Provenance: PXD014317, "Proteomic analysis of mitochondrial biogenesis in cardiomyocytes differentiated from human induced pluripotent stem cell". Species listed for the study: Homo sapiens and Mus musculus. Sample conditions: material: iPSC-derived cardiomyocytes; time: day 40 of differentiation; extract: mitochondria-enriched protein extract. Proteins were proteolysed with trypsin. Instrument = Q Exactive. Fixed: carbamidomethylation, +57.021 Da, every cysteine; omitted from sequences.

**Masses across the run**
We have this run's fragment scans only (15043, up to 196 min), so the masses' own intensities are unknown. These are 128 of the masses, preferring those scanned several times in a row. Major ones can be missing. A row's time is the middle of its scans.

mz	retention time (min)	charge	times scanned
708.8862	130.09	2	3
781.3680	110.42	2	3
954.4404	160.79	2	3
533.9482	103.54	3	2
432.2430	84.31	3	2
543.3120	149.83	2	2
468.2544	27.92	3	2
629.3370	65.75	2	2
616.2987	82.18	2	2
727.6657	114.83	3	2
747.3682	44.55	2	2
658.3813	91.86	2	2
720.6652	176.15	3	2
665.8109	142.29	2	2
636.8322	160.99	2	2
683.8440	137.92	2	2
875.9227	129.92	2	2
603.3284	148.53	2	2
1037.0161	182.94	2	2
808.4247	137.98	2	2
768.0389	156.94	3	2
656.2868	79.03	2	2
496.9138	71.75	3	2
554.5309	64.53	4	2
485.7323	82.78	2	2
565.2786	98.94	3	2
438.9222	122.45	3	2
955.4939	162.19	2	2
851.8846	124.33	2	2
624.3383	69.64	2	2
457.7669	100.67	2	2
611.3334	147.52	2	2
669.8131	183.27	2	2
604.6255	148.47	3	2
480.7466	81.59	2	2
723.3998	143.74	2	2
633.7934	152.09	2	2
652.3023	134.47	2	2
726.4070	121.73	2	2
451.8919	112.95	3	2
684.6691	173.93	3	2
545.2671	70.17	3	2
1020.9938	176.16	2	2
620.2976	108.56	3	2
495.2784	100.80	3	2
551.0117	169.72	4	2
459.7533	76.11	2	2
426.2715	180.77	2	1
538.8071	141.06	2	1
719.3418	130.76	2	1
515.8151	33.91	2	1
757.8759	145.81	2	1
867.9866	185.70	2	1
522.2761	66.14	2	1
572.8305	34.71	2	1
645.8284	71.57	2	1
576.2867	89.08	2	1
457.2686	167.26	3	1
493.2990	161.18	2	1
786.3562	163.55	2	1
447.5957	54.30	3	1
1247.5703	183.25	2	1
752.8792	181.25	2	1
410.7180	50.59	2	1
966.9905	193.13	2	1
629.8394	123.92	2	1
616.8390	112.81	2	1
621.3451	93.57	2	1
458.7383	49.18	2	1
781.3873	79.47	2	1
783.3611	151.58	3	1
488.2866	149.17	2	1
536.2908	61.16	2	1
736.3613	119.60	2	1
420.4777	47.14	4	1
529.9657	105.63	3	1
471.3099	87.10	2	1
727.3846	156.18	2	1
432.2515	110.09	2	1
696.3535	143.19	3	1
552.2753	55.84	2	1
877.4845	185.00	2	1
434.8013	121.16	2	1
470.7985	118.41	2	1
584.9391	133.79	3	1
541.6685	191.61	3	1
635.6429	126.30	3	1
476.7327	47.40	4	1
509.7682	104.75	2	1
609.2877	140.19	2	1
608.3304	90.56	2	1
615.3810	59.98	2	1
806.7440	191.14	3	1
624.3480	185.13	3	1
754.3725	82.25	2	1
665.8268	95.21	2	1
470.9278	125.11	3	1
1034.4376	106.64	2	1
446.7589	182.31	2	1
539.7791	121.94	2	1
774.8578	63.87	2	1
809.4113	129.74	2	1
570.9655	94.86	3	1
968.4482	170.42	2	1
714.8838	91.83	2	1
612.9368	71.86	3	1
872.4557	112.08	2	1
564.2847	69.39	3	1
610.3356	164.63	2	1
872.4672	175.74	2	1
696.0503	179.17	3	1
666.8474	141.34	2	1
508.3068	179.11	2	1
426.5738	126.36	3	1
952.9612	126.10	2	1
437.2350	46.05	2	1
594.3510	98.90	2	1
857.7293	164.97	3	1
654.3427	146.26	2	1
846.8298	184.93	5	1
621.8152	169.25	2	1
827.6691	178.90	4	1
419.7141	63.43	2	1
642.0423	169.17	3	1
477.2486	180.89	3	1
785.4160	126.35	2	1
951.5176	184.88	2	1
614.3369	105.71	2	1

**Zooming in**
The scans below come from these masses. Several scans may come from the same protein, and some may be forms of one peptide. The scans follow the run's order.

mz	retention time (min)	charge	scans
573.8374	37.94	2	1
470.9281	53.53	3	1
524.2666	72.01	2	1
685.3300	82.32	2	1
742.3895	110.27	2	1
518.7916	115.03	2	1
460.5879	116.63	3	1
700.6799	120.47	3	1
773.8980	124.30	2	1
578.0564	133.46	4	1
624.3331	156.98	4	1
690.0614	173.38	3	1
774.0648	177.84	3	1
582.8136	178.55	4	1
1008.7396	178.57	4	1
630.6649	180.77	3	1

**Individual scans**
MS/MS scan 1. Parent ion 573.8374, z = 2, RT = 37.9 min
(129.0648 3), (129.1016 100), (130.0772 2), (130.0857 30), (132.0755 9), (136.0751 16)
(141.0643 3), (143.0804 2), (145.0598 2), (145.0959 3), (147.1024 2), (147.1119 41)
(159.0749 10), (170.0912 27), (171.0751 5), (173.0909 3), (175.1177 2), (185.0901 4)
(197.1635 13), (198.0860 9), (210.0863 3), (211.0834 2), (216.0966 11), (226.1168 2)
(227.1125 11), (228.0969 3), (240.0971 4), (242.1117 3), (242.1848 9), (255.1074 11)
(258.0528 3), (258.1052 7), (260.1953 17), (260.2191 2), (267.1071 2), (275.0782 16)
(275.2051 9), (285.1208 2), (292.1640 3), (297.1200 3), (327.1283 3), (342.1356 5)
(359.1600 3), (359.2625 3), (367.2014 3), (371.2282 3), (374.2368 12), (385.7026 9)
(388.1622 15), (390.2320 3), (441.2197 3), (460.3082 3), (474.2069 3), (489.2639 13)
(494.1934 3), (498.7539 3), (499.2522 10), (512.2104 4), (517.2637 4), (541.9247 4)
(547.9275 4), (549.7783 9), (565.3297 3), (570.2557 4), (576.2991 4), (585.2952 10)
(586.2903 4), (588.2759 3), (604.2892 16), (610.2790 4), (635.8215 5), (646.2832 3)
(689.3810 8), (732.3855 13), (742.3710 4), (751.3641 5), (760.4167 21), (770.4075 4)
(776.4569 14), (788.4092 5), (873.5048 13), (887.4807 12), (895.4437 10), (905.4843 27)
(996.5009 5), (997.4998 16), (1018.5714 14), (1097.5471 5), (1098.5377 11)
Interpreted peaks:
  129.1016 y(1)-18
  147.1119 y(1)
  130.0857 y(1)-17
  905.4843 y(8)
  760.4167 a(7)
  260.1953 y(2)
  1018.5714 y(9)
  887.4807 b(8)
  242.1848 b(2)
  385.7026 b(7)-18^2
  788.4092 b(7)
  770.4075 b(7)-18
  359.2625 y(3)
  565.3297 precursor-17^2
  371.2282 b(3)
  460.3082 y(4)
Top candidate: KIENTTTVLK
How sure: very high
Protein: Titin (TTN, Q8WZ42)

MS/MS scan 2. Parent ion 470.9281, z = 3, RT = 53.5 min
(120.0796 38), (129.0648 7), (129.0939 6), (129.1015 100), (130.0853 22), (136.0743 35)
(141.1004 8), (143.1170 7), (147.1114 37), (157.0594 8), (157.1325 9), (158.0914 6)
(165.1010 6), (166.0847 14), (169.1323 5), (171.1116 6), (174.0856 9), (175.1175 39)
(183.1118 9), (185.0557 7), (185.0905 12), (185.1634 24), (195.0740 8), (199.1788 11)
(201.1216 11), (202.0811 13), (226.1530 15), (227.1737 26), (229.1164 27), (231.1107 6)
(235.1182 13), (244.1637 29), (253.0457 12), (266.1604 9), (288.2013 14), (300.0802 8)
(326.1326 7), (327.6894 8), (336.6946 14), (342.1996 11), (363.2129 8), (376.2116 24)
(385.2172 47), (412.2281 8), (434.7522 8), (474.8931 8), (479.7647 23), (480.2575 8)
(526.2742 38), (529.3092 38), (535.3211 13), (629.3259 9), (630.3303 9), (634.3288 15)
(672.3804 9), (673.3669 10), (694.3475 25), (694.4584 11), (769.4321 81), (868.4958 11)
Interpreted peaks:
  129.1015 y(1)-18
  769.4321 y(6)
  385.2172 y(6)^2
  526.2742 internal PHKY
  147.1114 y(1)
  136.0743 imm(Y)
  244.1637 y(2)
  130.0853 y(1)-17
  226.1530 y(2)-18
  336.6946 y(5)^2
  535.3211 y(4)
  202.0811 b(2)
  342.1996 internal DII
  868.4958 y(7)
  672.3804 y(5)
  174.0856 a(2)
  363.2129 internal PHK
  434.7522 y(7)^2
  300.0802 b(3)-17
  185.0557 b(2)-17
Top candidate: NSDIIVPHKYPK
How sure: very high
Protein: Titin (TTN, Q8WZ42)

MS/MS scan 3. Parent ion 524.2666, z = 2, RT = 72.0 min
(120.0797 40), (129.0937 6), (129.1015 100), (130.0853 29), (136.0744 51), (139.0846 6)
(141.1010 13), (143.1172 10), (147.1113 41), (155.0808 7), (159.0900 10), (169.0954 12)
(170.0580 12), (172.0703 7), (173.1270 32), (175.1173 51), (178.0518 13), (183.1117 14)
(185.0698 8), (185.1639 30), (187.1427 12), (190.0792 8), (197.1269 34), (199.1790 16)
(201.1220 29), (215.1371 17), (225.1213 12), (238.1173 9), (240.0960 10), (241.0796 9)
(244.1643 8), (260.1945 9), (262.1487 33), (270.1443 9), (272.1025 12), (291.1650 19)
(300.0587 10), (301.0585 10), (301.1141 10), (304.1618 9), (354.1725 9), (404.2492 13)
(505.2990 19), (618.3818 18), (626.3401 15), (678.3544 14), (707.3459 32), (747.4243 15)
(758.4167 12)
Interpreted peaks:
  129.1015 y(1)-18
  147.1113 y(1)
  130.0853 y(1)-17
  505.2990 y(5)
  291.1650 y(3)
  618.3818 y(6)
  747.4243 y(7)
  404.2492 y(4)
  301.1141 b(3)
Top candidate: DGQELTLGSK
How sure: very high
Protein: Titin (TTN, Q8WZ42)

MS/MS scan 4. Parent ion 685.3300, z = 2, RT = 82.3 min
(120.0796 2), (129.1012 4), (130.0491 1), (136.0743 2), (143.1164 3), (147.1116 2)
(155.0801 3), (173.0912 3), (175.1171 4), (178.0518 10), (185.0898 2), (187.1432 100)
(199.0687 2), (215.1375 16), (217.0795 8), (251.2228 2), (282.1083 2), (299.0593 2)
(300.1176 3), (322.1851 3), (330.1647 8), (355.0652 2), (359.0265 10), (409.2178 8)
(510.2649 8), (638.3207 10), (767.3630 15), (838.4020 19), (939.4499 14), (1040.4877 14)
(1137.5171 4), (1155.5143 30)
Interpreted peaks:
  187.1432 a(2)
  1155.5143 y(10)
  838.4020 y(7)
  215.1375 b(2)
  767.3630 y(6)
  939.4499 y(8)
  1040.4877 y(9)
  638.3207 y(5)
  330.1647 b(3)
  510.2649 y(4)
  409.2178 y(3)
  217.0795 internal DT
  1137.5171 y(10)-18
  175.1171 y(1)
  155.0801 internal TA-18
  322.1851 y(2)
  173.0912 internal TA
  199.0687 internal DT-18
  120.0796 imm(F)
Top candidate: TIDTTAEQTSFR
How sure: very high
Protein: Titin (TTN, Q8WZ42)

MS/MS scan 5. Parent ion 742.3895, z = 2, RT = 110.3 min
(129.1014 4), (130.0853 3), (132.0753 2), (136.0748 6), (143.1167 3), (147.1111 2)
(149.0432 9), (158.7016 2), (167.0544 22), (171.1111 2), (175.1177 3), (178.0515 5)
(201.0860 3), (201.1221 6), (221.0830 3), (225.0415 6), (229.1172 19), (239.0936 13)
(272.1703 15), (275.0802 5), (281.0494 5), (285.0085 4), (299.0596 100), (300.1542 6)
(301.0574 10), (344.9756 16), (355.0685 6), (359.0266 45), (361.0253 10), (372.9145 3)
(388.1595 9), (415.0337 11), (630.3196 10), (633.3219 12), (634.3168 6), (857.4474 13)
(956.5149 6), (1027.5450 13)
Interpreted peaks:
  229.1172 b(2)
  272.1703 y(2)
  857.4474 y(7)
  1027.5450 y(9)
  630.3196 y(5)
  201.1221 a(2)
  956.5149 y(8)
  300.1542 internal VEA
  175.1177 y(1)
Top candidate: VEVEAVNITQEPR
How sure: very high
Protein: Titin (TTN, Q8WZ42)

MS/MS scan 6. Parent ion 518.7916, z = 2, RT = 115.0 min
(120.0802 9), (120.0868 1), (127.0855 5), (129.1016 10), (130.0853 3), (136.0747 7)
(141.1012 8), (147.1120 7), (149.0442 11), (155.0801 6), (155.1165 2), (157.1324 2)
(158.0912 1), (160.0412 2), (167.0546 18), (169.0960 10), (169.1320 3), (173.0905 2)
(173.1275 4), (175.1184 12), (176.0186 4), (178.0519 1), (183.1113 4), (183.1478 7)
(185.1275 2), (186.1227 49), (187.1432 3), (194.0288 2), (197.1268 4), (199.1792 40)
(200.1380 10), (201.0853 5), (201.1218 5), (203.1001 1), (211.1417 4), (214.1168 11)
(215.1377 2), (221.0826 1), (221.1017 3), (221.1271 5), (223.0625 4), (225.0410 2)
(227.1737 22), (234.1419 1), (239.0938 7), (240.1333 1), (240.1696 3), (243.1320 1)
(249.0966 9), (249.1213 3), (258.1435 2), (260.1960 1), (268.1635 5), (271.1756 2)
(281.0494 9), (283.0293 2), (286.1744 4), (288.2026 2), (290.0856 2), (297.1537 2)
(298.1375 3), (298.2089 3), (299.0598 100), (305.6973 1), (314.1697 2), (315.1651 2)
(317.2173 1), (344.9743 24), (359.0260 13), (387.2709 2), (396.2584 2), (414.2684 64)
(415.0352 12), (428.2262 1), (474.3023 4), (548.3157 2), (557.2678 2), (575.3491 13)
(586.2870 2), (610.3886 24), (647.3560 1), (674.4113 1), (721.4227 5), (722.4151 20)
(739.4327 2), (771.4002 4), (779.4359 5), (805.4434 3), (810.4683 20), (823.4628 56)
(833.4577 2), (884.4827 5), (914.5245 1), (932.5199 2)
Interpreted peaks:
  823.4628 y(7)
  186.1227 a(2)
  722.4151 y(6)
  575.3491 y(5)
  175.1184 y(1)
  214.1168 b(2)
  120.0802 imm(F)
  474.3023 y(4)
  298.1375 b(3)-17
  805.4434 y(7)-18
  297.1537 b(3)-18
  271.1756 y(2)-17
  315.1651 b(3)
  288.2026 y(2)
  387.2709 y(3)
  158.0912 y(1)-17
Top candidate: NVTFTSVIR
How sure: very high
Protein: Titin (TTN, Q8WZ42)

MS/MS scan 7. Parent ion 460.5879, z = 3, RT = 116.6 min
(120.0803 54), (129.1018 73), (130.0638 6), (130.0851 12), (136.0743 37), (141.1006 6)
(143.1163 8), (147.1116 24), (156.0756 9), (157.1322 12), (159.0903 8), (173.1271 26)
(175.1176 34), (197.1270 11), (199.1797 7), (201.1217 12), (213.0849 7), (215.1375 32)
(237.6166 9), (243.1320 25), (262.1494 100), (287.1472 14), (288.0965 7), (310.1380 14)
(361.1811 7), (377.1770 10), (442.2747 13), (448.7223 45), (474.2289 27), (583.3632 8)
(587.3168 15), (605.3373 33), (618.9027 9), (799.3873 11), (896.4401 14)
Interpreted peaks:
  262.1494 y(2)
  448.7223 y(8)^2
  175.1176 y(1)
  215.1375 a(2)
  474.2289 y(4)
  243.1320 b(2)
  587.3168 y(5)
  310.1380 internal PPD
  896.4401 y(8)
  799.3873 y(7)
  377.1770 y(3)
  237.6166 y(4)^2
  213.0849 internal PD
Top candidate: LELKPPDIPDSR
How sure: very high
Protein: Titin (TTN, Q8WZ42)

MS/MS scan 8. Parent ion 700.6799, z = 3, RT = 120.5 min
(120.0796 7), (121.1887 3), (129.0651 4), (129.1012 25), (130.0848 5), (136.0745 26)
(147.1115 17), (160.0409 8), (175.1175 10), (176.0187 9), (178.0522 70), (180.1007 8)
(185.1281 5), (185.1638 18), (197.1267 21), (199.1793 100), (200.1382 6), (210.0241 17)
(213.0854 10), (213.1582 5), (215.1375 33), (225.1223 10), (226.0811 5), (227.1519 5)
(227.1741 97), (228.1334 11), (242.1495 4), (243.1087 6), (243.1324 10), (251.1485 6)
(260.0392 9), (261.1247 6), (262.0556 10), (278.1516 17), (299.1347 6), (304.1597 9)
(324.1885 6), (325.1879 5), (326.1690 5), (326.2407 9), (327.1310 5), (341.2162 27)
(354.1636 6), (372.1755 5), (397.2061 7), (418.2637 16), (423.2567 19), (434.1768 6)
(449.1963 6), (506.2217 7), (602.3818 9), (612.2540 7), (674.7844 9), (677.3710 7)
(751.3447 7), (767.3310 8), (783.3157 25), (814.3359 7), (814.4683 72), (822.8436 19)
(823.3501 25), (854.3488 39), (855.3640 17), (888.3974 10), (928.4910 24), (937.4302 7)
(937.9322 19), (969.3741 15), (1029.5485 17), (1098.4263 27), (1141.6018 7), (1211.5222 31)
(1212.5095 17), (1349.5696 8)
Interpreted peaks:
  199.1793 a(2)
  227.1741 b(2)
  854.3488 y(7)
  1211.5222 y(10)
  1098.4263 y(9)
  341.2162 internal VIQ
  136.0745 imm(Y)
  823.3501 y(14)-17^2 isotope
  783.3157 y(6)
  822.8436 y(14)-17^2
  969.3741 y(8)
  175.1175 y(1)
  674.7844 y(11)^2
  326.2407 b(3)
  767.3310 y(13)^2
  612.2540 y(4)
  937.4302 y(16)^2
  243.1087 internal AGN
  449.1963 y(3)
Top candidate: ILVIQNAHLEDAGNYNCR
How sure: very high
Protein: Titin (TTN, Q8WZ42)

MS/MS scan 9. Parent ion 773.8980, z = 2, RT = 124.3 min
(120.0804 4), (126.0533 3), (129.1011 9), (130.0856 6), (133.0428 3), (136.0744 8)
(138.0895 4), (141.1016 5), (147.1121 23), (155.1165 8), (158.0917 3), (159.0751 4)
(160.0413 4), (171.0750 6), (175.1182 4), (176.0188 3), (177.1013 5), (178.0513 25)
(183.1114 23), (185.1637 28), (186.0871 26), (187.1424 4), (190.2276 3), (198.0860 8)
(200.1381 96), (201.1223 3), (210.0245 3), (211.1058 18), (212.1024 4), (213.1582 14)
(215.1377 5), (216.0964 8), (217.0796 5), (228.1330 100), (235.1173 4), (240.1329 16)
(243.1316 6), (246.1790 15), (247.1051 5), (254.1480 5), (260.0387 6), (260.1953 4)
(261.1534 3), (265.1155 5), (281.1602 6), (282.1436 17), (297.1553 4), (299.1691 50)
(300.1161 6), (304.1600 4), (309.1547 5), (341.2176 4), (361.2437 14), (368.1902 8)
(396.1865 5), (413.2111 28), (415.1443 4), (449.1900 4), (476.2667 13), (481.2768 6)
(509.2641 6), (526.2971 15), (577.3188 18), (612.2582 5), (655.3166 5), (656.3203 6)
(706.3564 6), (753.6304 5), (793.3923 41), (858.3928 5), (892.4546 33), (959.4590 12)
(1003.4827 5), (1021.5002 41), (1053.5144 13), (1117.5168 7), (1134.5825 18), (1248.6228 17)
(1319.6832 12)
Interpreted peaks:
  228.1330 b(2)
  200.1381 a(2)
  299.1691 b(3)
  1021.5002 y(9)
  793.3923 y(7)
  892.4546 y(8)
  413.2111 b(4)
  186.0871 internal AN
  147.1121 y(1)
  577.3188 y(5)
  1134.5825 y(10)
  211.1058 b(2)-17
  1248.6228 y(11)
  282.1436 b(3)-17
  526.2971 b(5)
  361.2437 y(3)
  1053.5144 b(10)-18
  476.2667 y(4)
  129.1011 y(1)-18
  281.1602 b(3)-18
  130.0856 y(1)-17
  509.2641 b(5)-17
  706.3564 y(6)
  243.1316 internal IE
  217.0796 internal SE
  1003.4827 y(9)-18
  396.1865 b(4)-17
  215.1377 internal TI
  187.1424 internal TI-28
  260.1953 y(2)
  158.0917 internal AN-28
Top candidate: NLANIEVSETDTIK
How sure: very high
Protein: Titin (TTN, Q8WZ42)

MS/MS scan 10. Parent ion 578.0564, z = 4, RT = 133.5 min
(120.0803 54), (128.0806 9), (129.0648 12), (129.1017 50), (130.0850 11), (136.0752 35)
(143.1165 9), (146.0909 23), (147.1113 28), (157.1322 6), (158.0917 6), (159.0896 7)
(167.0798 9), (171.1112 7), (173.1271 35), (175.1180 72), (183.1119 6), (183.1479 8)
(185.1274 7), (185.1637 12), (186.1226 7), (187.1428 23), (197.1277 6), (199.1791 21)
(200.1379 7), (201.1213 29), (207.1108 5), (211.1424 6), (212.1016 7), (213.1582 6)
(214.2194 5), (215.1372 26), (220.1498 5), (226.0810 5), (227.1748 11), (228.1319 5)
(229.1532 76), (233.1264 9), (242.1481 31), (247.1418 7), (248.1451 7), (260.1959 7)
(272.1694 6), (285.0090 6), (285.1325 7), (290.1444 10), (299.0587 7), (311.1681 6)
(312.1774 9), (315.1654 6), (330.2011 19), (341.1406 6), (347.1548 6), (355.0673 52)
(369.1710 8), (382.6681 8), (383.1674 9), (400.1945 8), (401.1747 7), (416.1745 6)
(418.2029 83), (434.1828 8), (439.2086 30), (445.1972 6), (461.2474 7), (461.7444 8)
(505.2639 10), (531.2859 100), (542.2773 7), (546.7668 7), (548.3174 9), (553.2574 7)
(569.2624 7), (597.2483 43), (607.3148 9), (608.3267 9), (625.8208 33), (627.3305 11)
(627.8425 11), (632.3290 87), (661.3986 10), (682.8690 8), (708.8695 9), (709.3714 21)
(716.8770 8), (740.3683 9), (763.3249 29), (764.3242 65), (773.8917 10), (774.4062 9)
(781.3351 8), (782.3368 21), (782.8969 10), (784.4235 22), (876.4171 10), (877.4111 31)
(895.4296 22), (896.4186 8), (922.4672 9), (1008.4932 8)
Interpreted peaks:
  531.2859 y(4)
  632.3290 y(5)
  418.2029 y(3)
  175.1180 y(1)
  173.1271 a(2)
  625.8208 b(11)^2
  877.4111 b(8)-18
  439.2086 b(8)-18^2
  201.1213 b(2)
  895.4296 b(8)
  782.8969 b(14)^2
  773.8917 b(14)-18^2
  290.1444 y(2)
  369.1710 b(4)-18
  1008.4932 b(9)
  400.1945 y(3)-18
  716.8770 b(13)-18^2
  401.1747 y(3)-17
  158.0917 y(1)-17
  183.1119 b(2)-18
  315.1654 internal LSN
Top candidate: ISDAENKHILELSNLTIQDR
How sure: very high
Protein: Titin (TTN, Q8WZ42)

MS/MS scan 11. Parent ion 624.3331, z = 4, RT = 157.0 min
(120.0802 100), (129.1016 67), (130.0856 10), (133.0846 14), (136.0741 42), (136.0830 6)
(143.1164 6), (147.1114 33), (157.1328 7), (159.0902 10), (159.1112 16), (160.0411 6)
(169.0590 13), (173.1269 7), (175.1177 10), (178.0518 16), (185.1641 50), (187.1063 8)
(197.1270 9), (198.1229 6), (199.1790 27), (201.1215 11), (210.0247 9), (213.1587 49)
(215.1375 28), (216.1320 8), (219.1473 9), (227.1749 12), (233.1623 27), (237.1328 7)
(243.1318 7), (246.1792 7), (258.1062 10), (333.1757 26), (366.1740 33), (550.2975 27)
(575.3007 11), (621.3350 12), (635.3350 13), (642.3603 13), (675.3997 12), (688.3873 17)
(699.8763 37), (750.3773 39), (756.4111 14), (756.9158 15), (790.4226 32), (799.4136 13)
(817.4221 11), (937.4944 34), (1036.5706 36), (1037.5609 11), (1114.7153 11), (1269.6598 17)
Interpreted peaks:
  120.0802 imm(F)
  129.1016 y(1)-18
  750.3773 b(7)
  937.4944 y(16)^2
  366.1740 b(3)
  147.1114 y(1)
  790.4226 y(14)-18^2
  215.1375 internal EL-28
  199.1790 internal IL-28
  550.2975 b(5)
  333.1757 y(3)
  1269.6598 y(11)
  688.3873 y(6)
  635.3350 y(11)^2
  799.4136 y(7)-18
  621.3350 b(6)
  227.1749 internal IL
  817.4221 y(7)
  201.1215 internal IS
  575.3007 y(5)
  130.0856 y(1)-17
  216.1320 internal SK
  243.1318 internal EL
  173.1269 internal IS-28
  237.1328 b(2)
  198.1229 internal SK-18
Top candidate: VHELAAEFISKPQNLEILEGEK
How sure: very high
Protein: Titin (TTN, Q8WZ42)

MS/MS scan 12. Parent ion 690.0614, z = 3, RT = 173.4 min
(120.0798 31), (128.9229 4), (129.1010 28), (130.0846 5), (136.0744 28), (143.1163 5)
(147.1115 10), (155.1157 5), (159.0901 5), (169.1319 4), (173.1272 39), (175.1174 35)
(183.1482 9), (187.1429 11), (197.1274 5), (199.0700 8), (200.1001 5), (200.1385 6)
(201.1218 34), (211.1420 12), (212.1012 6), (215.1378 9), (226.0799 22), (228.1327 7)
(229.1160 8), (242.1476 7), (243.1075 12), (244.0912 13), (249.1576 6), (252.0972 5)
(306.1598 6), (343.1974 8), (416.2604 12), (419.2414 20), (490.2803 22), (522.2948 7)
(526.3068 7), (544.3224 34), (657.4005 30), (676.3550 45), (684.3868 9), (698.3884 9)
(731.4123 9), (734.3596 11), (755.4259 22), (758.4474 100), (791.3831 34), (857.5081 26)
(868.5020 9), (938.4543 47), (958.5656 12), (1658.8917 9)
Interpreted peaks:
  758.4474 y(7)
  175.1174 y(1)
  544.3224 y(5)
  657.4005 y(6)
  857.5081 y(8)
  755.4259 b(7)
  243.1075 internal GGQ
  958.5656 y(9)
  416.2604 y(4)
  211.1420 b(2)-17
  868.5020 b(8)
  684.3868 b(6)
  343.1974 b(3)
  228.1327 internal LGG
  242.1476 internal ALG
Top candidate: KVDDLIALGGQTVTLQAAVR
How sure: very high
Protein: Titin (TTN, Q8WZ42)

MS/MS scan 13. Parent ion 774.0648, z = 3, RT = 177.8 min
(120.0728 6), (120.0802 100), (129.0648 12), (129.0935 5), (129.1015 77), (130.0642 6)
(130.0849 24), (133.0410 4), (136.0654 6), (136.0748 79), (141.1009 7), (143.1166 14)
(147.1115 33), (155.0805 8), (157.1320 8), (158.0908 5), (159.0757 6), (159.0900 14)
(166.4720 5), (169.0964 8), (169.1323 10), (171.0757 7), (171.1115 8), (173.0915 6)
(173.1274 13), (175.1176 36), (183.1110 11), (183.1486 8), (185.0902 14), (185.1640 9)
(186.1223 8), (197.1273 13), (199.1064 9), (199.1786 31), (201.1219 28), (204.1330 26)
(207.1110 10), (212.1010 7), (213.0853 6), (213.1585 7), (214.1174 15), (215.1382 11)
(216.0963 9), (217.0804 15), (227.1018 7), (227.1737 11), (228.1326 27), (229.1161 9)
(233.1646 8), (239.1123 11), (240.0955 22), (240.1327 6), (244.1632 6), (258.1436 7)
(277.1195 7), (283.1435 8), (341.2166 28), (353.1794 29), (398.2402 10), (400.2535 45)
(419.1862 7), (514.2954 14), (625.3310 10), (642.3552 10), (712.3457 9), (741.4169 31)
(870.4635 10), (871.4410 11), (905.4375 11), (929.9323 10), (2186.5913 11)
Interpreted peaks:
  120.0802 imm(F)
  136.0748 imm(Y)
  129.1015 y(1)-18
  400.2535 y(4)
  147.1115 y(1)
  199.1786 a(2)
  741.4169 y(7)
  341.2166 b(3)
  201.1219 internal EV-28
  228.1326 internal IN
  204.1330 y(2)
  130.0849 y(1)-17
  214.1174 internal NV
  514.2954 y(5)
  143.1166 internal VA-28
  185.0902 internal PS
  197.1273 internal PV
  227.1737 b(2)
  905.4375 y(17)^2
  625.3310 y(6)-17
  870.4635 y(8)
  642.3552 y(6)
  398.2402 internal INVA
  169.1323 internal PV-28
  229.1161 internal EV
  169.0964 internal AP
  186.1223 y(2)-18
  171.1115 internal VA
  141.1009 internal AP-28
  212.1010 internal NP
Top candidate: IINVAPSDSGVYSFEVQNPVGK
How sure: high
Protein: Titin (TTN, Q8WZ42)

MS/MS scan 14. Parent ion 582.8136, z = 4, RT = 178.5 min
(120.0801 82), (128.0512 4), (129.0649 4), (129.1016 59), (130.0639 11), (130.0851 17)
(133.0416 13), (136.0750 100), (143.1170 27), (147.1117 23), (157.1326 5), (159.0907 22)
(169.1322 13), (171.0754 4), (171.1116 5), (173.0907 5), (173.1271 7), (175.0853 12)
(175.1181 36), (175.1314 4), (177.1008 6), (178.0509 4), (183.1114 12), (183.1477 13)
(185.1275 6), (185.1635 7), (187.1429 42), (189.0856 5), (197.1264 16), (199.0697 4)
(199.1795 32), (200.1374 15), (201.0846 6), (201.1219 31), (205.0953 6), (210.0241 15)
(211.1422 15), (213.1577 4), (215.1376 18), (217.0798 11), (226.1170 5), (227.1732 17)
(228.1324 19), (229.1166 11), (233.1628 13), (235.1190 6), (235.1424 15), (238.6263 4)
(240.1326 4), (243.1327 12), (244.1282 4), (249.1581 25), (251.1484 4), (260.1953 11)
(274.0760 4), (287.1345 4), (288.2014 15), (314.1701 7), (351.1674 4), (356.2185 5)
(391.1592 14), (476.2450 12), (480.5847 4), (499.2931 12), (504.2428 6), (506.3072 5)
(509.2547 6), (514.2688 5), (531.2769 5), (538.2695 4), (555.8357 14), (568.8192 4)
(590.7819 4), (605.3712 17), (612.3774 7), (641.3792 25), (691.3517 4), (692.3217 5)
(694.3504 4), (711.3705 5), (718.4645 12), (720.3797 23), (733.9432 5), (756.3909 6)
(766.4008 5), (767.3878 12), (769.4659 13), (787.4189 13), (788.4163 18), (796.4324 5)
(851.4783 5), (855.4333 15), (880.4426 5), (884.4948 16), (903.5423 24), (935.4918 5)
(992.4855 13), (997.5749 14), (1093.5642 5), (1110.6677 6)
Interpreted peaks:
  120.0801 imm(F)
  129.1016 y(1)-18
  641.3792 y(5)
  147.1117 y(1)
  130.0851 y(1)-17
  884.4948 y(7)
  555.8357 y(9)^2
  391.1592 b(4)
  997.5749 y(8)
  133.0416 imm(C(cam))
  769.4659 y(6)
  476.2450 a(5)
  499.2931 y(8)^2
  260.1953 y(2)
  314.1701 internal AEL
  612.3774 y(10)^2
  1110.6677 y(9)
  504.2428 b(5)
  205.0953 b(2)
  177.1008 a(2)
  356.2185 internal ELI
Top candidate: FGADICQAELIIIDKPHFIK
How sure: very high
Protein: Titin (TTN, Q8WZ42)

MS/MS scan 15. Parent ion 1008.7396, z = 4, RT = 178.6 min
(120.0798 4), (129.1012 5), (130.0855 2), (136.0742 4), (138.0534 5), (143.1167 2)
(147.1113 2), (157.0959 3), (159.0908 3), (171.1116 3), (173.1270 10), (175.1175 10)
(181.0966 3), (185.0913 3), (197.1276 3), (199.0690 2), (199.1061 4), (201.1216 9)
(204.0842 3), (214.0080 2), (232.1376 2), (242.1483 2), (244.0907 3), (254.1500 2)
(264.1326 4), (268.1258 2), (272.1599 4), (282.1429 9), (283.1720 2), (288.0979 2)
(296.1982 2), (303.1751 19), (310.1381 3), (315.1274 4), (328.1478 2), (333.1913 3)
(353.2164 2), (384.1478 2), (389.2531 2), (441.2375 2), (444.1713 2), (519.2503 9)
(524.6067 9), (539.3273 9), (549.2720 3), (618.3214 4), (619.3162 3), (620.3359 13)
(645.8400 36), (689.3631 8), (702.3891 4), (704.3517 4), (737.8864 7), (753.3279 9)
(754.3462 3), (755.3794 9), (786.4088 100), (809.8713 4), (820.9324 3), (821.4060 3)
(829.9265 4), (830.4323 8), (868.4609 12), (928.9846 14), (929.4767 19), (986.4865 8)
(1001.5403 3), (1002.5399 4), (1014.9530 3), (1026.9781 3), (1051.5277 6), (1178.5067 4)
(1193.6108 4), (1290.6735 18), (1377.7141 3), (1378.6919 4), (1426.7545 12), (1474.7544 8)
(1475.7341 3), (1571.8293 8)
Interpreted peaks:
  786.4088 y(15)^2
  645.8400 y(12)^2
  303.1751 y(3)
  1290.6735 y(12)
  928.9846 y(18)^2
  868.4609 y(8)
  175.1175 y(1)
  173.1270 internal LS-28
  755.3794 y(7)
  519.2503 y(5)
  753.3279 b(15)^2
  282.1429 internal SPP
  201.1216 internal LS
  524.6067 y(15)^3
  1474.7544 y(14)
  689.3631 y(13)^2
  1571.8293 y(15)
  830.4323 y(16)^2 isotope
  986.4865 y(19)^2
  737.8864 y(14)^2
  129.1012 internal GV-28
  809.8713 b(16)^2
  315.1274 b(3)
  829.9265 y(16)^2
  264.1326 internal SPP-18
  1193.6108 y(11)
  199.1061 internal PT
  1178.5067 b(12)
  618.3214 y(6)
  185.0913 internal PS
  244.0907 internal EN
  310.1381 internal EPT-18
  157.0959 internal GV
  1377.7141 y(13)
  821.4060 y(16)-17^2
  181.0966 internal PT-18
  820.9324 y(16)-18^2
  171.1116 internal PT-28
  444.1713 b(4)
  328.1478 internal EPT
  232.1376 y(2)
Top candidate: AENEAGVGHPSEPTEILSIEDPTSPPSPPLDLHVTDAGR
How sure: very high
Protein: Titin (TTN, Q8WZ42)

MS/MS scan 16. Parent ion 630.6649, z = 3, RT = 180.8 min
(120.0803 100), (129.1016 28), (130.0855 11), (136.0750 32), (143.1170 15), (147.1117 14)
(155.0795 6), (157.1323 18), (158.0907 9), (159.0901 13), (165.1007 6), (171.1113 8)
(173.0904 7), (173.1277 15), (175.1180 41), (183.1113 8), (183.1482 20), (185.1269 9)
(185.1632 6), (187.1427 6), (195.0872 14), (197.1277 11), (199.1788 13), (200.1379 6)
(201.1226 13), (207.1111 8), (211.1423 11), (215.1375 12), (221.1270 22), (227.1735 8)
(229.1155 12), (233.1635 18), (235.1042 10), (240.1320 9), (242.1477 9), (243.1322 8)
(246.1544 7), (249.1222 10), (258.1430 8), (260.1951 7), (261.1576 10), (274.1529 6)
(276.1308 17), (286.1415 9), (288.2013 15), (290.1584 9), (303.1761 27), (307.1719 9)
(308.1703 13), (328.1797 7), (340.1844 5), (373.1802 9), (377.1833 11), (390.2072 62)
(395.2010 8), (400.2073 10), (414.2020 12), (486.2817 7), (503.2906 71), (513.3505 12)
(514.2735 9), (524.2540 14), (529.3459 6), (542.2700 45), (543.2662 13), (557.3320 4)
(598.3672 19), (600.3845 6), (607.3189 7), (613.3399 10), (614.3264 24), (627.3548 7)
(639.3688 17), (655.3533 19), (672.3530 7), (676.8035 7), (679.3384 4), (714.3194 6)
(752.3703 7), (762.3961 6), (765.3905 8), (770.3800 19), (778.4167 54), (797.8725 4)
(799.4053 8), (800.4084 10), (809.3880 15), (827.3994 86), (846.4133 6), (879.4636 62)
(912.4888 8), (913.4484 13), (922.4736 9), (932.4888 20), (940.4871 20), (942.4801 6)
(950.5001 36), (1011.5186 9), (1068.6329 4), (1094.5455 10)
Interpreted peaks:
  120.0803 imm(F)
  827.3994 b(8)
  503.2906 y(5)
  390.2072 y(4)
  879.4636 y(8)
  778.4167 y(7)
  542.2700 b(5)
  175.1180 y(1)
  950.5001 y(9)
  303.1761 y(3)
  614.3264 y(6)-17
  221.1270 internal TF-28
  932.4888 y(9)-18
  940.4871 b(9)
  655.3533 b(6)
  770.3800 b(7)
  157.1323 internal LA-28
  233.1635 internal FI-28
  276.1308 internal FQ
  143.1170 internal GI-28
  809.3880 b(8)-18
  173.1277 internal IS-28
  195.0872 b(2)
  524.2540 b(5)-18
  308.1703 b(3)
  201.1226 internal IS
  229.1155 internal ID
  414.2020 b(8)^2
  249.1222 internal TF
  235.1042 internal SF
  613.3399 y(6)-18
  261.1576 internal FI
  185.1269 internal LA
  373.1802 y(4)-17
  514.2735 a(5)
  242.1477 internal QI
  240.1320 internal GIS-18
  290.1584 b(3)-18
  158.0907 y(1)-17
  922.4736 b(9)-18
  307.1719 y(6)-18^2
  1011.5186 b(10)
  171.1113 internal GI
  258.1430 internal GIS
  799.4053 a(8)
  395.2010 b(4)
  183.1113 internal IS-18
  912.4888 a(9)
  207.1111 internal SF-28
  173.0904 internal AT
  328.1797 b(6)^2
  246.1544 y(2)
  627.3548 a(6)
  752.3703 b(7)-18
  155.0795 internal AT-18
Top candidate: HGISFIDGLATFQISGAR
How sure: very high
Protein: Titin (TTN, Q8WZ42)

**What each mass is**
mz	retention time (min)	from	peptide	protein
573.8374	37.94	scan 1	KIENTTTVLK	TTN
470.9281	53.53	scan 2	NSDIIVPHKYPK	TTN
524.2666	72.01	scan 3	DGQELTLGSK	TTN
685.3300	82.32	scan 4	TIDTTAEQTSFR	TTN
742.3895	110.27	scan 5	VEVEAVNITQEPR	TTN
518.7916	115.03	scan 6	NVTFTSVIR	TTN
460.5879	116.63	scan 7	LELKPPDIPDSR	TTN
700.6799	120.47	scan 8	ILVIQNAHLEDAGNYNCR	TTN
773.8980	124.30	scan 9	NLANIEVSETDTIK	TTN
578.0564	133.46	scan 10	ISDAENKHILELSNLTIQDR	TTN
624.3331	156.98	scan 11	VHELAAEFISKPQNLEILEGEK	TTN
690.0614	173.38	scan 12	KVDDLIALGGQTVTLQAAVR	TTN
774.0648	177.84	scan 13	IINVAPSDSGVYSFEVQNPVGK	TTN
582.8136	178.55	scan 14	FGADICQAELIIIDKPHFIK	TTN
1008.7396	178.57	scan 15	AENEAGVGHPSEPTEILSIEDPTSPPSPPLDLHVTDAGR	TTN
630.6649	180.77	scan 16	HGISFIDGLATFQISGAR	TTN

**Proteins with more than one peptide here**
- Scans 1, 2, 3, 4, 5, 6, 7, 8, 9, 10, 11, 12, 13, 14, 15 and 16: 16 peptides of Titin (TTN, Q8WZ42). These scans cover residues 1592-1603, 4108-4120, 4526-4545, 4556-4575, 4856-4875, 5542-5551, 5835-5852, 5980-5989, 6836-6844, 8572-8593, 9857-9868, 13395-13408, 13445-13462, 13474-13495, 13971-13982 and 15187-15225 of its 34350 residues.